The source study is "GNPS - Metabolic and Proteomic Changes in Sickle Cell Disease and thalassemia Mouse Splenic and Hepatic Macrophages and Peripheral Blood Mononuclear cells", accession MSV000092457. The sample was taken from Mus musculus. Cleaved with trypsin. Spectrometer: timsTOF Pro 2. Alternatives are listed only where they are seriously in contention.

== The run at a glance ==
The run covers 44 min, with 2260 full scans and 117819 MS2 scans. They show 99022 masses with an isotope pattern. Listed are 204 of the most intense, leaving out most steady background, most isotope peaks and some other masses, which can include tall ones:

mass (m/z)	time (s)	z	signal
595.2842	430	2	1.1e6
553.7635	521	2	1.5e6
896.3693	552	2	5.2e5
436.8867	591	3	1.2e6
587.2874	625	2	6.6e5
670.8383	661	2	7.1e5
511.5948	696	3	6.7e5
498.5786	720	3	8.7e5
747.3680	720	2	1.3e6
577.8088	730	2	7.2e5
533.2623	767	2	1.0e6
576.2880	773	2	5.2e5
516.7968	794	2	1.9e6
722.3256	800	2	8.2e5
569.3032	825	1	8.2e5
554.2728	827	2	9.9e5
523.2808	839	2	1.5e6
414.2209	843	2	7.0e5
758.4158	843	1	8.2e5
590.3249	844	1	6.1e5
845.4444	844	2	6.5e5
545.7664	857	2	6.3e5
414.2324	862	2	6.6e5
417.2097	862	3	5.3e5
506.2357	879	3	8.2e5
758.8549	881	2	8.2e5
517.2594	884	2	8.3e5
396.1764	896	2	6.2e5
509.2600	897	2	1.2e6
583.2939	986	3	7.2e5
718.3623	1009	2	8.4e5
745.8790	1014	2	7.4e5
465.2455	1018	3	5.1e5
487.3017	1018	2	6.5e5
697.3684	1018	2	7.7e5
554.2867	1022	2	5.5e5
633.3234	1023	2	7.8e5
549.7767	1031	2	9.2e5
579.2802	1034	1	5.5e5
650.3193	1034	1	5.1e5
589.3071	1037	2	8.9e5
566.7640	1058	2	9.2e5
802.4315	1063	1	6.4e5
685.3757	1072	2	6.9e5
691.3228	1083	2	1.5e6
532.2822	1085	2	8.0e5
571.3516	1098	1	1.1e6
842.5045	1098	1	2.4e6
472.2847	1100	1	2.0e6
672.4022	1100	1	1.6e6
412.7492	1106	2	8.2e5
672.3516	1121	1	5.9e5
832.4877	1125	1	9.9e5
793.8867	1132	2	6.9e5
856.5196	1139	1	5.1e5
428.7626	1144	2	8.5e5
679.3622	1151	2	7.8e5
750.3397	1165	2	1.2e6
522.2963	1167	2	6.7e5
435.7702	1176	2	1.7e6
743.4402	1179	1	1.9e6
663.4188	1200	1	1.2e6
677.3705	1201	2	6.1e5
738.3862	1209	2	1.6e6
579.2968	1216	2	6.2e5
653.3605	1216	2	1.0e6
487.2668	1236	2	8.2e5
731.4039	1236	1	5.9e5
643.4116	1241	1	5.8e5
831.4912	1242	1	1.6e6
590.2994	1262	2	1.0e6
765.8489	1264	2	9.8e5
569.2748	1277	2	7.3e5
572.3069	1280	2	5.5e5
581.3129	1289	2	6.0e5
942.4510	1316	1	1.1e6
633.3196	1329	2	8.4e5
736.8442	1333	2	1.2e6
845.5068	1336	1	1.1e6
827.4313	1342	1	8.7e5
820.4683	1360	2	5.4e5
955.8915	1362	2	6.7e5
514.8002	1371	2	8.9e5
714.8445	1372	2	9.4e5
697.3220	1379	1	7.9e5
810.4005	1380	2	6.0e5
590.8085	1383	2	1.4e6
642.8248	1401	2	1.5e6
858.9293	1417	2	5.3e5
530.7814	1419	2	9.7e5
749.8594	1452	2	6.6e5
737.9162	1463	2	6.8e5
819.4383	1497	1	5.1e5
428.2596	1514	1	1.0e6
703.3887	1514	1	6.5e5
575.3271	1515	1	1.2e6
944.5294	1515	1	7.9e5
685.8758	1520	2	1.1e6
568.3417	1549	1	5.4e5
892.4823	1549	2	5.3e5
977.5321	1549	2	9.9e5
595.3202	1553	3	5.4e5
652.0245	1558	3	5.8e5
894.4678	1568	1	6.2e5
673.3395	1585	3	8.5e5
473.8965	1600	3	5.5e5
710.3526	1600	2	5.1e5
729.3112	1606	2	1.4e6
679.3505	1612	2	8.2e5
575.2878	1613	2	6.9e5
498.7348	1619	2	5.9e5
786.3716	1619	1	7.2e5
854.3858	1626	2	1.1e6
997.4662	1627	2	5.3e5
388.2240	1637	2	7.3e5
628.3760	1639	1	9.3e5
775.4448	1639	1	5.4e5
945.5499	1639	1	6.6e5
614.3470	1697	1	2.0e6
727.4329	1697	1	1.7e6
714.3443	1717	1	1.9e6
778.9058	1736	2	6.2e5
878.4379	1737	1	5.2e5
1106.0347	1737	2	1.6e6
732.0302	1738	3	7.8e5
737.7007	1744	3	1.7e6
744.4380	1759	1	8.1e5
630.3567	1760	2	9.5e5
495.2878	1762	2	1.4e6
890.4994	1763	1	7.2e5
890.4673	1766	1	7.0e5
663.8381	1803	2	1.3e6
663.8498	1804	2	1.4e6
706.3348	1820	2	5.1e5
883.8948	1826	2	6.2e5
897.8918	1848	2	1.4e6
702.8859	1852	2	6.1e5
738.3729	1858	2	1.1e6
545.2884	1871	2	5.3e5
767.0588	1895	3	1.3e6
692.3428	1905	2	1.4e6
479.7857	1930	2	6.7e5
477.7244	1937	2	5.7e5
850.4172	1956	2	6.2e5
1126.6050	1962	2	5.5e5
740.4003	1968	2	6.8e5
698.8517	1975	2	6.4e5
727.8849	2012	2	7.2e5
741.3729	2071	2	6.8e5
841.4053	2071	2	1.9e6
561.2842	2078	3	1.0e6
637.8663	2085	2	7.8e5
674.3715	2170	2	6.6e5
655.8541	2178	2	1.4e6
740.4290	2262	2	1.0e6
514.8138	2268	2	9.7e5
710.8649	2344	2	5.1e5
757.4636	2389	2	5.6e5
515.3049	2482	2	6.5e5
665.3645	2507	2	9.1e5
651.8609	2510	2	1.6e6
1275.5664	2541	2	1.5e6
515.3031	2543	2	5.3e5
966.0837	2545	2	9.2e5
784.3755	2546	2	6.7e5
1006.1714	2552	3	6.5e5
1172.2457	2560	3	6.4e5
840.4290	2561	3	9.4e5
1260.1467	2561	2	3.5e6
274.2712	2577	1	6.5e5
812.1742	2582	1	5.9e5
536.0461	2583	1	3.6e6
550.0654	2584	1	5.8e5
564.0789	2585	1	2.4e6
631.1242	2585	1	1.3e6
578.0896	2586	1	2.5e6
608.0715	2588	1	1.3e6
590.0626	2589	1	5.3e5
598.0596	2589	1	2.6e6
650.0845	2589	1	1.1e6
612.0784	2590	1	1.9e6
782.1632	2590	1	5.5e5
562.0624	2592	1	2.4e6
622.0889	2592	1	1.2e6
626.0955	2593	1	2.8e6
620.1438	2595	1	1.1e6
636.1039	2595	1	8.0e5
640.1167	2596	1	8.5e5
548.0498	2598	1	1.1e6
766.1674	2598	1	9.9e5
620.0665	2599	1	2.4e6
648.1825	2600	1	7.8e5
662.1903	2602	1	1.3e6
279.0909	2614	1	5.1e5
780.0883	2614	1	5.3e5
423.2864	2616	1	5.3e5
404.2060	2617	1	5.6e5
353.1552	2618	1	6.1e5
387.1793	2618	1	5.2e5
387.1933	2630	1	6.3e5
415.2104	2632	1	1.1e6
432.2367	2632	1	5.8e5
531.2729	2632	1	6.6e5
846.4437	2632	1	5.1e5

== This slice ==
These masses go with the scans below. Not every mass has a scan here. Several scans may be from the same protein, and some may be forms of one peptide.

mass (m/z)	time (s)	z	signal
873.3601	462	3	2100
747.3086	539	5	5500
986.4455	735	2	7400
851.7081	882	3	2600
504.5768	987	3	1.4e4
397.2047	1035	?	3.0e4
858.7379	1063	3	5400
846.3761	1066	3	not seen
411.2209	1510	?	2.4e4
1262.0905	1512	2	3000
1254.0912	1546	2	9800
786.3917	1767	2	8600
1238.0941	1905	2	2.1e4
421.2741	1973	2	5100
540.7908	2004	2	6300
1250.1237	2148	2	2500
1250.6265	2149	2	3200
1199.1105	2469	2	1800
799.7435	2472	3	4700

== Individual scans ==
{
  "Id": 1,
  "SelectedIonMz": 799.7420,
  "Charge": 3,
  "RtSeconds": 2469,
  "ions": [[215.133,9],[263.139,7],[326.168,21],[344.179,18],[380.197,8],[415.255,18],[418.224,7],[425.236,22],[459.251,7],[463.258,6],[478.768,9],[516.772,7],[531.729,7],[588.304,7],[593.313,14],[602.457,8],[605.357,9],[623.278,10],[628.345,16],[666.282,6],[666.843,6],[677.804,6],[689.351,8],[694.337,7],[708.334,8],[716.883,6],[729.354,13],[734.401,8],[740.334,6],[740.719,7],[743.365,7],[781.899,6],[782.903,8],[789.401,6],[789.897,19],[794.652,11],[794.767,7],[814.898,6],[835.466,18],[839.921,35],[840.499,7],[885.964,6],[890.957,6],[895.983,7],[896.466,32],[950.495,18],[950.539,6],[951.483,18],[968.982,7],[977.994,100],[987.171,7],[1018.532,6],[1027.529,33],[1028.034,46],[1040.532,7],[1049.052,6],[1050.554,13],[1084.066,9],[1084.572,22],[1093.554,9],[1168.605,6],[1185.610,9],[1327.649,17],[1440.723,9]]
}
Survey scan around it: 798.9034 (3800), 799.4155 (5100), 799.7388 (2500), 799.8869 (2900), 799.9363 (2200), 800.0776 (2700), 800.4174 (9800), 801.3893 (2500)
Top hit: ETLVYLTHLDYVDTEIIMTK 0.99
From: Exportin-1 (Xpo1, Q6P5F9)
Fragment annotation:
- VY internal, 263.139
- b3-H2O, 326.168
- b3, 344.179
- b4-H2O, 425.236
- y9-NH3^2+, 516.772
- b5-H2O, 588.304
- b10^2+, 593.313
- y5, 605.357
- y6, 734.401
- b13^2+, 781.899
- y13^2+, 789.401
- y7, 835.466
- y14^2+, 839.921
- y15^2+, 896.466
- y8, 950.495
- y16-H2O^2+, 968.982
- y16^2+, 977.994
- y17-H2O^2+, 1018.532
- y17^2+, 1027.529
- y17^2+ M+1, 1028.034
- y18^2+, 1084.066
- y18^2+ M+1, 1084.572
- b10, 1185.610
- y11, 1327.649
- y12, 1440.723

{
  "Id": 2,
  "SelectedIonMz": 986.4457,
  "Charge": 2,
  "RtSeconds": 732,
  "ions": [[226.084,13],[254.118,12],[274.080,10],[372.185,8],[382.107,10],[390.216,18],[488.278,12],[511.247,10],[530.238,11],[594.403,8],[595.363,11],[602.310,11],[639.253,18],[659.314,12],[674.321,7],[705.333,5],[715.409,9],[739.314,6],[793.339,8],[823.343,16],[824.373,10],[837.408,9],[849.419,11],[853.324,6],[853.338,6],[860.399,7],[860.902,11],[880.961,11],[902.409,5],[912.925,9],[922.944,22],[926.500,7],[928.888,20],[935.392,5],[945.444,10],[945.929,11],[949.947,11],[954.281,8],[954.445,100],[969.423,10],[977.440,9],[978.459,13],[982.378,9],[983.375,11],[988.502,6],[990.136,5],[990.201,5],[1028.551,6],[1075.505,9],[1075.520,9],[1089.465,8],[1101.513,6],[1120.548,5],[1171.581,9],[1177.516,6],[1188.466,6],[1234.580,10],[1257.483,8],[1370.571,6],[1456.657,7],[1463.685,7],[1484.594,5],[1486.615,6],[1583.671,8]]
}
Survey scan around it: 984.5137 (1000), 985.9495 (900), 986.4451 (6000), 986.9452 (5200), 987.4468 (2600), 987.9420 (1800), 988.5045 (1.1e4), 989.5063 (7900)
Top hit: unassigned

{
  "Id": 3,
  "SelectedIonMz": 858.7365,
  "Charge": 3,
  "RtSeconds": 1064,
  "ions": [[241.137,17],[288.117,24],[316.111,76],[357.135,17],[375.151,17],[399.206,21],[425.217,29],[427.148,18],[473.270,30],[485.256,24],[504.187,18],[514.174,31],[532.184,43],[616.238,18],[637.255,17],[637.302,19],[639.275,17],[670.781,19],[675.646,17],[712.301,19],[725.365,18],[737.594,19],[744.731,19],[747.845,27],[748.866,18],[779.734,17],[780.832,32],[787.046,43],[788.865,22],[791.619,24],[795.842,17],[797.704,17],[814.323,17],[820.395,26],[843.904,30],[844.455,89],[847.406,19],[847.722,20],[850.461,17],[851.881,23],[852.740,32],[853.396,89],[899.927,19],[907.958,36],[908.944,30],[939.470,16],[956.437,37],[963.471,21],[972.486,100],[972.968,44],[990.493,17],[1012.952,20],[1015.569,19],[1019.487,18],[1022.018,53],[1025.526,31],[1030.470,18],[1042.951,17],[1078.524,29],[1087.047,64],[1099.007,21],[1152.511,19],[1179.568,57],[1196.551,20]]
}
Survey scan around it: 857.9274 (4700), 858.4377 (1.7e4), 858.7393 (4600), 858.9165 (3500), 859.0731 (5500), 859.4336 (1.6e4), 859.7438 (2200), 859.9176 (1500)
Top hit: DTGEEVEDGKIEEEGLNEKPGTAK 0.90
From: High mobility group nucleosome-binding domain-containing protein 5 (Hmgn5, Q9JL35)
Fragment annotation:
- TGE internal, 288.117
- y5, 473.270
- b5-H2O, 514.174
- b5, 532.184
- b14^2+, 780.832
- y23^3+, 820.395
- y8, 844.455
- y16^2+, 850.461
- p-H2O^3+, 852.740
- y17^2+, 907.958
- y18-H2O^2+, 963.471
- y18^2+, 972.486
- y19^2+, 1022.018
- b19-NH3^2+, 1042.951
- y22^2+, 1179.568

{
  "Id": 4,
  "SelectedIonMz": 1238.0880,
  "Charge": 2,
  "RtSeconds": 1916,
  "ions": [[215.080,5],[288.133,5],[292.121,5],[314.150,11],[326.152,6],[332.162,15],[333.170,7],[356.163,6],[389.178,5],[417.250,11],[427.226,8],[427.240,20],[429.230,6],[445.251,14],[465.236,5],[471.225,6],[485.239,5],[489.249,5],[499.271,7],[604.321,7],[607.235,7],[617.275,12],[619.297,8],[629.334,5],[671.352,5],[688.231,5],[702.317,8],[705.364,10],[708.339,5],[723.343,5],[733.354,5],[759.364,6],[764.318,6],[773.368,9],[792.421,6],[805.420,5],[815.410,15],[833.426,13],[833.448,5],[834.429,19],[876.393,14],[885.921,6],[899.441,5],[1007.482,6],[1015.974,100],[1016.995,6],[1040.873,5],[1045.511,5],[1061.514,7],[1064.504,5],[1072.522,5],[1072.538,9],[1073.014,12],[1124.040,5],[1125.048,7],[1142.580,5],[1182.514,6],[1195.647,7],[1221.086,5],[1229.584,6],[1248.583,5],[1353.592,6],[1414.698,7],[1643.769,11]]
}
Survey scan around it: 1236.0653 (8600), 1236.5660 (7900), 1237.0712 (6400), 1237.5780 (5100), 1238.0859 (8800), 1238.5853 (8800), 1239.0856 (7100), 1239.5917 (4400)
Top hit: VMTIPYQPMPASSPVIC(cam)AGGQDR 0.90
From: Poly(rC)-binding protein 1 (Pcbp1, P60335)
Fragment annotation:
- b3-H2O, 314.150
- PMP internal, 326.152
- b3, 332.162
- b4-H2O, 427.240
- b4, 445.251
- PYQPM internal, 617.275
- b6, 705.364
- y15^2+, 773.368
- b7-H2O, 815.410
- b7, 833.426
- y8, 876.393
- y17^2+, 885.921
- y19^2+, 1015.974
- b9, 1061.514
- y10, 1072.522
- b11, 1229.584
- y14, 1414.698

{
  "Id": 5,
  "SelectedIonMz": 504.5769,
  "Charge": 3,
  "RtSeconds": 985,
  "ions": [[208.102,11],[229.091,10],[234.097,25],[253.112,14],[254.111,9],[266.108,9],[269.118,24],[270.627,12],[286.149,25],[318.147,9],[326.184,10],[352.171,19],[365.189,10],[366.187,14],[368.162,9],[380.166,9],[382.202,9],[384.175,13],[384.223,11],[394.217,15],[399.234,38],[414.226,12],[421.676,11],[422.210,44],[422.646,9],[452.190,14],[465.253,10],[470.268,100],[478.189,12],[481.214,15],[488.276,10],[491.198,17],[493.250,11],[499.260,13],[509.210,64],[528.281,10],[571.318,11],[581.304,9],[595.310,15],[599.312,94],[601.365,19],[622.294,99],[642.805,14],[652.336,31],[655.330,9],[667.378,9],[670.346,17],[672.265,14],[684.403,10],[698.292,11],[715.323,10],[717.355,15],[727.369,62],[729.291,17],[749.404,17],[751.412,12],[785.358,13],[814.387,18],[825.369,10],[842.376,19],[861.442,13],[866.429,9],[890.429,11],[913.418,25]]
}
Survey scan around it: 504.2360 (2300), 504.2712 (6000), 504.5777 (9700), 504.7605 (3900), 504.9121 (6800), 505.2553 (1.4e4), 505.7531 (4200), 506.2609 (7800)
Top hit: IGGHGAEYGAEALE(-h2o)R 0.85
From: Hemoglobin subunit alpha (Hba, P01942) (or a close relative)
Fragment annotation:
- y2, 286.149
- b4, 365.189
- y3-NH3, 382.202
- b8-H2O^2+, 384.175
- a5, 394.217
- y3, 399.234
- b5, 422.210
- a6, 465.253
- y4, 470.268
- b6, 493.250
- y5-H2O, 581.304
- y5, 599.312
- b7, 622.294
- y12^2+, 642.805
- y6-H2O, 652.336
- y6, 670.346
- y7, 727.369
- b8, 785.358
- b9, 842.376
- y8, 890.429
- b10, 913.418

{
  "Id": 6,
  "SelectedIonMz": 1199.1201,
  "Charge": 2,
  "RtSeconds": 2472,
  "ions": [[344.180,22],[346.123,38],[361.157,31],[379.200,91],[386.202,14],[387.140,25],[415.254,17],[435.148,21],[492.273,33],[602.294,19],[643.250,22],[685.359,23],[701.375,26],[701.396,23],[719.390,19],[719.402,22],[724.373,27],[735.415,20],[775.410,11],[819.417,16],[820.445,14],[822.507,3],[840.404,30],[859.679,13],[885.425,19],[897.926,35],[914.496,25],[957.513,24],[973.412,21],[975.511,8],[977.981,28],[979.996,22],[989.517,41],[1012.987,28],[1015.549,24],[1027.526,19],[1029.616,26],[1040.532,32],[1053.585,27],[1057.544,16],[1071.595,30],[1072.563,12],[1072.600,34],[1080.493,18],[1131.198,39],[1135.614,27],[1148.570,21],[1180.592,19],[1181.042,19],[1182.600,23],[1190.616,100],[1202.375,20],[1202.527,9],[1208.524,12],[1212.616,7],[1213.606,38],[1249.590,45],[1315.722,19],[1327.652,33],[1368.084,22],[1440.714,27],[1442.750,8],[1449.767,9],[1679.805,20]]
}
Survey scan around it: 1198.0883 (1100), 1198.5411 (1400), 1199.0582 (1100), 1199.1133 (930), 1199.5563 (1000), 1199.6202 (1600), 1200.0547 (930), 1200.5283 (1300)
Same neutral mass as scan 1, in a different charge state and at about the same time. Shared peaks include that scan's b3, y11, y12, y16^2+ and y17^2+.
Top hit: ETLVYLTHLDYVDTEIIMTK 0.90
From: Exportin-1 (Xpo1, Q6P5F9)
Fragment annotation:
- b3, 344.180
- DTE internal, 346.123
- y3, 379.200
- b6-H2O, 701.396
- b6, 719.402
- b12^2+, 724.373
- b7, 820.445
- b8, 957.513
- y16^2+, 977.981
- y17^2+, 1027.526
- p-NH3^2+, 1190.616
- y10, 1212.616
- y11, 1327.652
- y12, 1440.714

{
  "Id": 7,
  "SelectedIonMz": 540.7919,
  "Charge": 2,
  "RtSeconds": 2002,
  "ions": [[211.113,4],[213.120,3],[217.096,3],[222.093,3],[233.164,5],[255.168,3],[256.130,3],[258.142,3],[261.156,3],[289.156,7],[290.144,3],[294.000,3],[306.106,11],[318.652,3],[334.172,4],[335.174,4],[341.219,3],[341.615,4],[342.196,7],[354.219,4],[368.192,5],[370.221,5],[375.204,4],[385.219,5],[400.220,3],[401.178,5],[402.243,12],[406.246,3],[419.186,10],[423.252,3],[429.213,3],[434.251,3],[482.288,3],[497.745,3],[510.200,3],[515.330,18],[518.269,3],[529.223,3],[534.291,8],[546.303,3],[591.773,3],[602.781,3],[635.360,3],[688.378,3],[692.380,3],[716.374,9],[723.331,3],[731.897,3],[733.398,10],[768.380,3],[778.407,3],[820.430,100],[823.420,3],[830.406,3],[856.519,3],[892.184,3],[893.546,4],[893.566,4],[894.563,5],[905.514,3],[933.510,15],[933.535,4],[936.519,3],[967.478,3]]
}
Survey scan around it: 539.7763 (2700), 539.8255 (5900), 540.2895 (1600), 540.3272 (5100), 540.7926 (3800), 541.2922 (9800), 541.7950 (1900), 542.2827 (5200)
Top hit: FLSW(diox)ILNR 0.90
From: Asparagine--tRNA ligase, cytoplasmic (Nars1, Q8BP47)
Fragment annotation:
- a2, 233.164
- b2, 261.156
- y2, 289.156
- SW(diox) internal, 306.106
- ILN internal, 341.219
- y3-NH3, 385.219
- y3, 402.243
- y4, 515.330
- y5-NH3, 716.374
- y5, 733.398
- y6, 820.430
- y7, 933.510

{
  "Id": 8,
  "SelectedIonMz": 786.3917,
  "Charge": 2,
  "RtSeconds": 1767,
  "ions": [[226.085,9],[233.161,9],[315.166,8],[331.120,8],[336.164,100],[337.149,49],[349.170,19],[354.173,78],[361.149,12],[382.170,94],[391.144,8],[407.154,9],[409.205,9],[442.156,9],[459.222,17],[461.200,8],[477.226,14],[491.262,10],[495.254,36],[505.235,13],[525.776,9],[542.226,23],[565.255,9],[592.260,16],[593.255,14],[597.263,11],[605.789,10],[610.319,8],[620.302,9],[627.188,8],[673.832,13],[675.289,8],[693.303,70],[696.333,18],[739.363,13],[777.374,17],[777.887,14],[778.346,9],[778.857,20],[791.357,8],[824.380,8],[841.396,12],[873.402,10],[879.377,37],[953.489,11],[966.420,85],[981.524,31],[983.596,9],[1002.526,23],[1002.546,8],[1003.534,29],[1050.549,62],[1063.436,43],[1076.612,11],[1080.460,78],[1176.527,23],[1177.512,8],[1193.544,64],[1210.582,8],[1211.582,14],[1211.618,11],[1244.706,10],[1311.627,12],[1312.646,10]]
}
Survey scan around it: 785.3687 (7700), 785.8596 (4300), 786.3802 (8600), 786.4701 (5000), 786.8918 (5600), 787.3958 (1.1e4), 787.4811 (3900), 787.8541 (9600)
Top hit: LFTC(cam)PTLETTNFK 0.99
From: Vacuolar protein sorting-associated protein 26C (Vps26c, O35075)
Fragment annotation:
- a2, 233.161
- y4-H2O, 491.262
- y9^2+, 525.776
- y10^2+, 605.789
- y5, 610.319
- y6, 739.363
- p-NH3^2+, 777.887
- y8, 953.489
- y9, 1050.549
- y10-NH3, 1193.544
- y10, 1210.582
- y11, 1311.627

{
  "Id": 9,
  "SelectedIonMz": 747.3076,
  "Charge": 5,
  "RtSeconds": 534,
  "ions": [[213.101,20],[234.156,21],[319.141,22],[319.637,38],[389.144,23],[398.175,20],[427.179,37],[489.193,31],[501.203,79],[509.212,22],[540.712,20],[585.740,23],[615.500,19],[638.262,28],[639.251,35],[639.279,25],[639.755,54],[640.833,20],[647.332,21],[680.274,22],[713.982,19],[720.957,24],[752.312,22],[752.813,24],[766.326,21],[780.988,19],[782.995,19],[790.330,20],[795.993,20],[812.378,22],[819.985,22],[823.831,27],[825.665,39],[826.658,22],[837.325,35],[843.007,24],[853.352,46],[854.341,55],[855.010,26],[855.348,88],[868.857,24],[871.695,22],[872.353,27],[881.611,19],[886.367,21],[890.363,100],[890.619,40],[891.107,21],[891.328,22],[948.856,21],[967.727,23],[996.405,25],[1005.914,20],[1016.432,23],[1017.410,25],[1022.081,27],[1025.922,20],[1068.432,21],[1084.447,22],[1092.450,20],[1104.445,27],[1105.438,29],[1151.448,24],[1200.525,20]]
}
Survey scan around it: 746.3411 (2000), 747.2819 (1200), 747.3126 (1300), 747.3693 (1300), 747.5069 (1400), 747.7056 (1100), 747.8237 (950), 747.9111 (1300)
Top hit: none found

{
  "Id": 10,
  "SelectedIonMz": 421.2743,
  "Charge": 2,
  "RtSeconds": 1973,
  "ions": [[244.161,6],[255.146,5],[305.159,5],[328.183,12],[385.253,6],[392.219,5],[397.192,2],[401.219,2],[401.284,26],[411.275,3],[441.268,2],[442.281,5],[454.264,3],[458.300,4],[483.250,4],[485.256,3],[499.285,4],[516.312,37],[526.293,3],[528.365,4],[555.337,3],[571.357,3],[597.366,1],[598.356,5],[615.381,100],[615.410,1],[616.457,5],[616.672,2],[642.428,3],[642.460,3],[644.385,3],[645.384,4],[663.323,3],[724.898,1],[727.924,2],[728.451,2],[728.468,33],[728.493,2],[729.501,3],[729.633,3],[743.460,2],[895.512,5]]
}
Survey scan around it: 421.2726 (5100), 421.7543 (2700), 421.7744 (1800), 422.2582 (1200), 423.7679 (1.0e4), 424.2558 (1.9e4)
Top hit: LLVDLIR 0.20; or ILVDLLR 0.20; or LLVDLLR 0.20; or LIVDLLR 0.20
From: Importin subunit alpha-8 (Kpna7, C0LLJ0) (or a close relative)
Fragment annotation under the best match:
- LVD internal, 328.183
- y3, 401.284
- b4, 441.268
- y4-NH3, 499.285
- y4, 516.312
- y5-H2O, 597.366
- y5-NH3, 598.356
- y5, 615.381
- y6, 728.468

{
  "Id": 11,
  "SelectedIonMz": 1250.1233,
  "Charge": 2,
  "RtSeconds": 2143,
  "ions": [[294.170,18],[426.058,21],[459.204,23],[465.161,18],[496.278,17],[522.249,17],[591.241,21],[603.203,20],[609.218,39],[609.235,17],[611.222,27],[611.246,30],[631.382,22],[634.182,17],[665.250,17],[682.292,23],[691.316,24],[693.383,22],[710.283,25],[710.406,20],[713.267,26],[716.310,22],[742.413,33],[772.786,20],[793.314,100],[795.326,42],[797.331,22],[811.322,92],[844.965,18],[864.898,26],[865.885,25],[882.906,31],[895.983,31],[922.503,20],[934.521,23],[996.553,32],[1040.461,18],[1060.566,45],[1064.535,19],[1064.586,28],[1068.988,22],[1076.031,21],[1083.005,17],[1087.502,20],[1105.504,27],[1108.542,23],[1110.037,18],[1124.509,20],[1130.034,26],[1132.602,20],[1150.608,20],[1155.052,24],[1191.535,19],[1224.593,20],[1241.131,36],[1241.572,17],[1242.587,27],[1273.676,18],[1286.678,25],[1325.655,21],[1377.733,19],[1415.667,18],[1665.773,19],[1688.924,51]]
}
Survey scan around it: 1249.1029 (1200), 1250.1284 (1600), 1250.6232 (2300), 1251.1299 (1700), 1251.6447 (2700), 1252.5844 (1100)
Top hit: GYC(cam)EVTTPTLVQTQVEGGATLFK 0.90
From: Asparagine--tRNA ligase, cytoplasmic (Nars1, Q8BP47)
Fragment annotation:
- b5, 609.235
- y7, 693.383
- b6, 710.283
- b7-H2O, 793.314
- b7, 811.322
- y16^2+, 844.965
- y11-H2O, 1132.602
- y11, 1150.608
- p-H2O^2+, 1241.131
- y13, 1377.733
- y16, 1688.924

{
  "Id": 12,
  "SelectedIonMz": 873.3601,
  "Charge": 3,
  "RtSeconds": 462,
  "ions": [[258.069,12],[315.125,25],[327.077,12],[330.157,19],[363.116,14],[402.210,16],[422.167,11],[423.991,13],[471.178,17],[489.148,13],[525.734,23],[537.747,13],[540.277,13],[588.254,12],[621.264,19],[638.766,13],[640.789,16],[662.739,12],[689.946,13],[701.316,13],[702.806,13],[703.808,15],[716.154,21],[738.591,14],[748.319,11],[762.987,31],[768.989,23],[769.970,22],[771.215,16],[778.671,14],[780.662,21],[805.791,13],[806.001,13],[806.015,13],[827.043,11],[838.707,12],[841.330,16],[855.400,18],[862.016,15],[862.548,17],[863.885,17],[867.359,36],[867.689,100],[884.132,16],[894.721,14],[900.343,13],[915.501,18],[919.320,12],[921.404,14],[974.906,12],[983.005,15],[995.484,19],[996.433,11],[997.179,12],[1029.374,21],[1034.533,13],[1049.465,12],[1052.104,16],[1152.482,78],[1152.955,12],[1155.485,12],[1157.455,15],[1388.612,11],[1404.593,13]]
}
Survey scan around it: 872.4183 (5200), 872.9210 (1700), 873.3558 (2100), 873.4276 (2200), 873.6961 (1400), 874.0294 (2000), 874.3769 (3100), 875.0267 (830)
Top hit: EGQPEEDGKEDQPEEDGKEGQC(cam)K 0.90
From: High mobility group nucleosome-binding domain-containing protein 5 (Hmgn5, Q9JL35)
Fragment annotation:
- b3, 315.125
- y9^2+, 525.734
- y5, 621.264
- y11^2+, 638.766
- y12^2+, 702.806
- p-H2O^3+, 867.359
- p-NH3^3+, 867.689
- y8, 921.404
- y17^2+, 974.906
- y20^2+, 1152.482
- y12, 1404.593

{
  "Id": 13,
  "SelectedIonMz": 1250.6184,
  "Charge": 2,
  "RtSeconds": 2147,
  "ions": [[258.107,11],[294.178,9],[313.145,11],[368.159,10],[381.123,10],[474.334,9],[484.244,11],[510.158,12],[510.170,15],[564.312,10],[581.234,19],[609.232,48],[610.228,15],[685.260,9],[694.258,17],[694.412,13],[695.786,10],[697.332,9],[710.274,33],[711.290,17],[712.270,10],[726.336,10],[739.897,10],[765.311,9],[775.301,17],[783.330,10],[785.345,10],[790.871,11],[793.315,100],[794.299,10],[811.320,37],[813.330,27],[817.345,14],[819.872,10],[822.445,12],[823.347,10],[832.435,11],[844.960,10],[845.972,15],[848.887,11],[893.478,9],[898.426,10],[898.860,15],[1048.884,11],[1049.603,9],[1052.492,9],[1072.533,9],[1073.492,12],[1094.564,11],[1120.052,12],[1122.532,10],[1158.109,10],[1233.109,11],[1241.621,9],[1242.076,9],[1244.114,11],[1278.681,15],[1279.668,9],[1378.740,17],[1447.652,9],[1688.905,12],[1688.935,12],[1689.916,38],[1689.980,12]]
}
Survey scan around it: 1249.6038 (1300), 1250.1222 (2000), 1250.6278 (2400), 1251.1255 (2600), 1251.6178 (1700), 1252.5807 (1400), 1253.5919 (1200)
Top hit: GYC(cam)EVTTPTLVQ(deam)TQVEGGATLFK 0.45; or GYC(cam)EVTTPTLVQTQ(deam)VEGGATLFK 0.20; or GYC(cam)EVTTPTLVQTQVEGGATLFK picked at isotope +1 0.15
From: Asparagine--tRNA ligase, cytoplasmic (Nars1, Q8BP47), if the peptide is right
Fragment annotation under the best match:
- y2, 294.178
- b3, 381.123
- b4, 510.170
- b5, 609.232
- b6, 710.274
- b7-H2O, 793.315
- b7, 811.320
- y8, 822.445
- b10, 1122.532
- p-H2O^2+, 1241.621
- y12, 1279.668
- y13, 1378.740
- y16, 1689.916

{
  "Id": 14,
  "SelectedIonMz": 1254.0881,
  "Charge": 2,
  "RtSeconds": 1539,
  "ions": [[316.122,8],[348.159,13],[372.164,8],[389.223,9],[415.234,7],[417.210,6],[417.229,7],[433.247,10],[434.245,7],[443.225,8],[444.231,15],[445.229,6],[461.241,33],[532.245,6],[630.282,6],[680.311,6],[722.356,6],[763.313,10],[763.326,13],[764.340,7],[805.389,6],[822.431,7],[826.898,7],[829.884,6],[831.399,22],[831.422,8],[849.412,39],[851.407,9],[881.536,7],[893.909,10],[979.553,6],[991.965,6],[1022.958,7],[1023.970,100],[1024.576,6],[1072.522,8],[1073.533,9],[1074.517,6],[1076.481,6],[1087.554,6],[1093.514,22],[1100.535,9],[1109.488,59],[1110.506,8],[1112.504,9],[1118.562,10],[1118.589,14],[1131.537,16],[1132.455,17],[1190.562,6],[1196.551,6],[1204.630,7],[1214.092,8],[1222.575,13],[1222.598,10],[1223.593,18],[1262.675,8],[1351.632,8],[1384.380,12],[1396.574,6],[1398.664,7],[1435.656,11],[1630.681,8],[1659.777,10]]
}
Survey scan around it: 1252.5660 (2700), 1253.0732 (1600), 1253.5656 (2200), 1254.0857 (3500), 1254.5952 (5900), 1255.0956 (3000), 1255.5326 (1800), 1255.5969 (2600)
Top hit: VM(ox)TIPYQPM(ox)PASSPVIC(cam)AGGQDR 0.90
From: Poly(rC)-binding protein 1 (Pcbp1, P60335)
Fragment annotation:
- b3, 348.159
- a4, 433.247
- b4-H2O, 443.225
- b4, 461.241
- y5, 532.245
- y7, 763.313
- y16^2+, 829.884
- b7-H2O, 831.399
- b7, 849.412
- y17^2+, 893.909
- y19-CH4SO^2+, 991.965
- y19^2+, 1023.970
- y10, 1072.522
- y10 M+1, 1073.533
- b9-NH3, 1076.481
- b9, 1093.514
- b10, 1190.562
- b13, 1435.656

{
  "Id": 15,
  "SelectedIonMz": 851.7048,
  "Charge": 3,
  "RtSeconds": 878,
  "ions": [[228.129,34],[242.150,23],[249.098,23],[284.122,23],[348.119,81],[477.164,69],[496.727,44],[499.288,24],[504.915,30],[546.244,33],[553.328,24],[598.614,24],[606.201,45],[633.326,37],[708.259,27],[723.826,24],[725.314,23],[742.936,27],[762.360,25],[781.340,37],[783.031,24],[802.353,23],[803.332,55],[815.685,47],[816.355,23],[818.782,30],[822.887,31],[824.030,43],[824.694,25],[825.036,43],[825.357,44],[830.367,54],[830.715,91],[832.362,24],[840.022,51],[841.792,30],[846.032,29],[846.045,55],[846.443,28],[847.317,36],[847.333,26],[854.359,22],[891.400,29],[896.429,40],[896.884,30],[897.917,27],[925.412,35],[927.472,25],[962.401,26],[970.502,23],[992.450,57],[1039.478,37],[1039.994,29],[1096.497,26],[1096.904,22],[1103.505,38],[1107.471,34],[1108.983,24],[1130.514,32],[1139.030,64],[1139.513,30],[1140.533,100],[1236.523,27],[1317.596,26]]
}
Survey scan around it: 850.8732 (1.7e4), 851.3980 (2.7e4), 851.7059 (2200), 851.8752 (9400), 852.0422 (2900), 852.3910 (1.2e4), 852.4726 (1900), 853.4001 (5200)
Top hit: M(ox)EAEEVKEQINEDTEEDGGEKK 0.99
From: High mobility group nucleosome-binding domain-containing protein 5 (Hmgn5, Q9JL35)
Fragment annotation:
- b3-CH4SO, 284.122
- b3, 348.119
- b4, 477.164
- y9^2+, 496.727
- KEQI internal, 499.288
- b5, 606.201
- y6, 633.326
- b12^2+, 723.826
- y7, 762.360
- b13^2+, 781.340
- b7-NH3, 816.355
- p-NH3^3+, 846.032
- y8, 891.400
- b8, 962.401
- y9, 992.450
- y19^2+, 1103.505
- y10, 1107.471
- y20-NH3^2+, 1130.514
- y20^2+, 1139.030
- y11, 1236.523
- b11, 1317.596

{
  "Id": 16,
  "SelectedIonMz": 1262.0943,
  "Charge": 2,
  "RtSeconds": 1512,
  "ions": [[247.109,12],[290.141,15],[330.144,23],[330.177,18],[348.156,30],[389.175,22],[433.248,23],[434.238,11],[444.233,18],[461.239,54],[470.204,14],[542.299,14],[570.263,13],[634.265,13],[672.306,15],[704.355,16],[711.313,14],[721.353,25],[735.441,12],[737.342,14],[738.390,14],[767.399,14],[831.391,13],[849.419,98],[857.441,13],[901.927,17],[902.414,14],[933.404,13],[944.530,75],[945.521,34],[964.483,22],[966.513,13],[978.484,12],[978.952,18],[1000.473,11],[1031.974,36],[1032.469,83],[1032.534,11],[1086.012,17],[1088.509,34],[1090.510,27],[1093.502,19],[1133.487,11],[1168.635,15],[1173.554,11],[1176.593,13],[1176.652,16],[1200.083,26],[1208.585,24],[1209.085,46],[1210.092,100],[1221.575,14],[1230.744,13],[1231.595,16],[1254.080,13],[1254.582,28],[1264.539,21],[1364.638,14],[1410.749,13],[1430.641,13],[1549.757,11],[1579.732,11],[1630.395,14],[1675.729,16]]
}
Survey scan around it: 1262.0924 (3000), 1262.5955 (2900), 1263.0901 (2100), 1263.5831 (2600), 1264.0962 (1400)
Top hit: no peptide assigned

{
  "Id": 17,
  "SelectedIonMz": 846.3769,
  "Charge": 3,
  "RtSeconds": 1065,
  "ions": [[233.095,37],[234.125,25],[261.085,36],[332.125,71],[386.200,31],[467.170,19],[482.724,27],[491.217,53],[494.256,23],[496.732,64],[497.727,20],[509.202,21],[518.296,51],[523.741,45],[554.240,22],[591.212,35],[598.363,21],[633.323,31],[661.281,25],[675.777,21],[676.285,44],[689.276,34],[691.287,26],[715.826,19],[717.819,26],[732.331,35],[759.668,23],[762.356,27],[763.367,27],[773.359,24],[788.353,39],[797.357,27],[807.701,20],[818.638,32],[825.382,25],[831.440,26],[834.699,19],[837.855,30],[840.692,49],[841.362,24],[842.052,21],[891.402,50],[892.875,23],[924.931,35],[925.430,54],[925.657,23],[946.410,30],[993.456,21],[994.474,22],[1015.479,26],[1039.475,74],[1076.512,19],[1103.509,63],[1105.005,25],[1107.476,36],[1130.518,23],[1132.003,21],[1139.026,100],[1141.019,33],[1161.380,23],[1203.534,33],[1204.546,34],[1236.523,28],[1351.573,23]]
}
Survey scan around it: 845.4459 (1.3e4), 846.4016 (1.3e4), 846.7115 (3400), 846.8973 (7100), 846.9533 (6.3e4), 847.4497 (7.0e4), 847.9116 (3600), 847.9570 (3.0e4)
Compared with scan 15, the neutral mass is about 15.98 Da lighter. The peaks in common include that scan's y6, y7, y8, y9^2+, y10, y11, y19^2+ and y20^2+. Moved by the same mass, divided by the ion's charge: scan 15's b8 to 946.410, b12^2+ to 715.826.
Top hit: MEAEEVKEQINEDTEEDGGEKK 0.99
From: High mobility group nucleosome-binding domain-containing protein 5 (Hmgn5, Q9JL35)
Fragment annotation:
- a2, 233.095
- b3, 332.125
- KEQ internal, 386.200
- y9^2+, 496.732
- y5, 518.296
- y10^2+, 554.240
- y6, 633.323
- a6, 661.281
- y12^2+, 675.777
- b6, 689.276
- b12^2+, 715.826
- y13^2+, 732.331
- y7, 762.356
- p-NH3^3+, 840.692
- y8, 891.402
- y16^2+, 924.931
- y16^2+ M+1, 925.430
- b8, 946.410
- y19^2+, 1103.509
- y10, 1107.476
- y20-NH3^2+, 1130.518
- y20^2+, 1139.026
- y21^2+, 1203.534
- y11, 1236.523

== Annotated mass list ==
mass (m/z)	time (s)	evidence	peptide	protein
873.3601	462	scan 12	EGQPEEDGKEDQPEEDGKEGQC(cam)K	Hmgn5
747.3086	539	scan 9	not assigned	-
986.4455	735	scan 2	not assigned	-
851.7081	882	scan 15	M(ox)EAEEVKEQINEDTEEDGGEKK	Hmgn5
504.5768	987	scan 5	IGGHGAEYGAEALE(-h2o)R	Hba (or a close relative)
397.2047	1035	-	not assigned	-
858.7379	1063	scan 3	DTGEEVEDGKIEEEGLNEKPGTAK	Hmgn5
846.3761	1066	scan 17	MEAEEVKEQINEDTEEDGGEKK	Hmgn5
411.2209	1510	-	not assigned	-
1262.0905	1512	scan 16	not assigned	-
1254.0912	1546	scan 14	VM(ox)TIPYQPM(ox)PASSPVIC(cam)AGGQDR	Pcbp1
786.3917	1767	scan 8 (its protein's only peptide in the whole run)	LFTC(cam)PTLETTNFK	Vps26c (rests on one peptide)
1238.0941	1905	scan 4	VMTIPYQPMPASSPVIC(cam)AGGQDR	Pcbp1
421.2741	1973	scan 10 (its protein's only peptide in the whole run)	LLVDLIR (I or L uncertain)	Kpna7 (or a close relative) (rests on one peptide)
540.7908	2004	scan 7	FLSW(diox)ILNR	Nars1
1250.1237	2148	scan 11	GYC(cam)EVTTPTLVQTQVEGGATLFK	Nars1
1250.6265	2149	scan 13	GYC(cam)EVTTPTLVQ(deam)TQVEGGATLFK (only a guess)	Nars1, if the peptide is right
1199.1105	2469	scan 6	ETLVYLTHLDYVDTEIIMTK	Xpo1
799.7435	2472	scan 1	ETLVYLTHLDYVDTEIIMTK	Xpo1

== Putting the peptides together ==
- Scans 3, 12, 15 and 17: 3 peptides of High mobility group nucleosome-binding domain-containing protein 5 (Hmgn5, Q9JL35). These scans cover residues 92-113, 143-166 and 309-331 of its 406 residues.
- Scans 7 and 11: 2 peptides of Asparagine--tRNA ligase, cytoplasmic (Nars1, Q8BP47). These scans cover residues 275-297 and 534-541 of its 559 residues. Scan 13 may belong here too.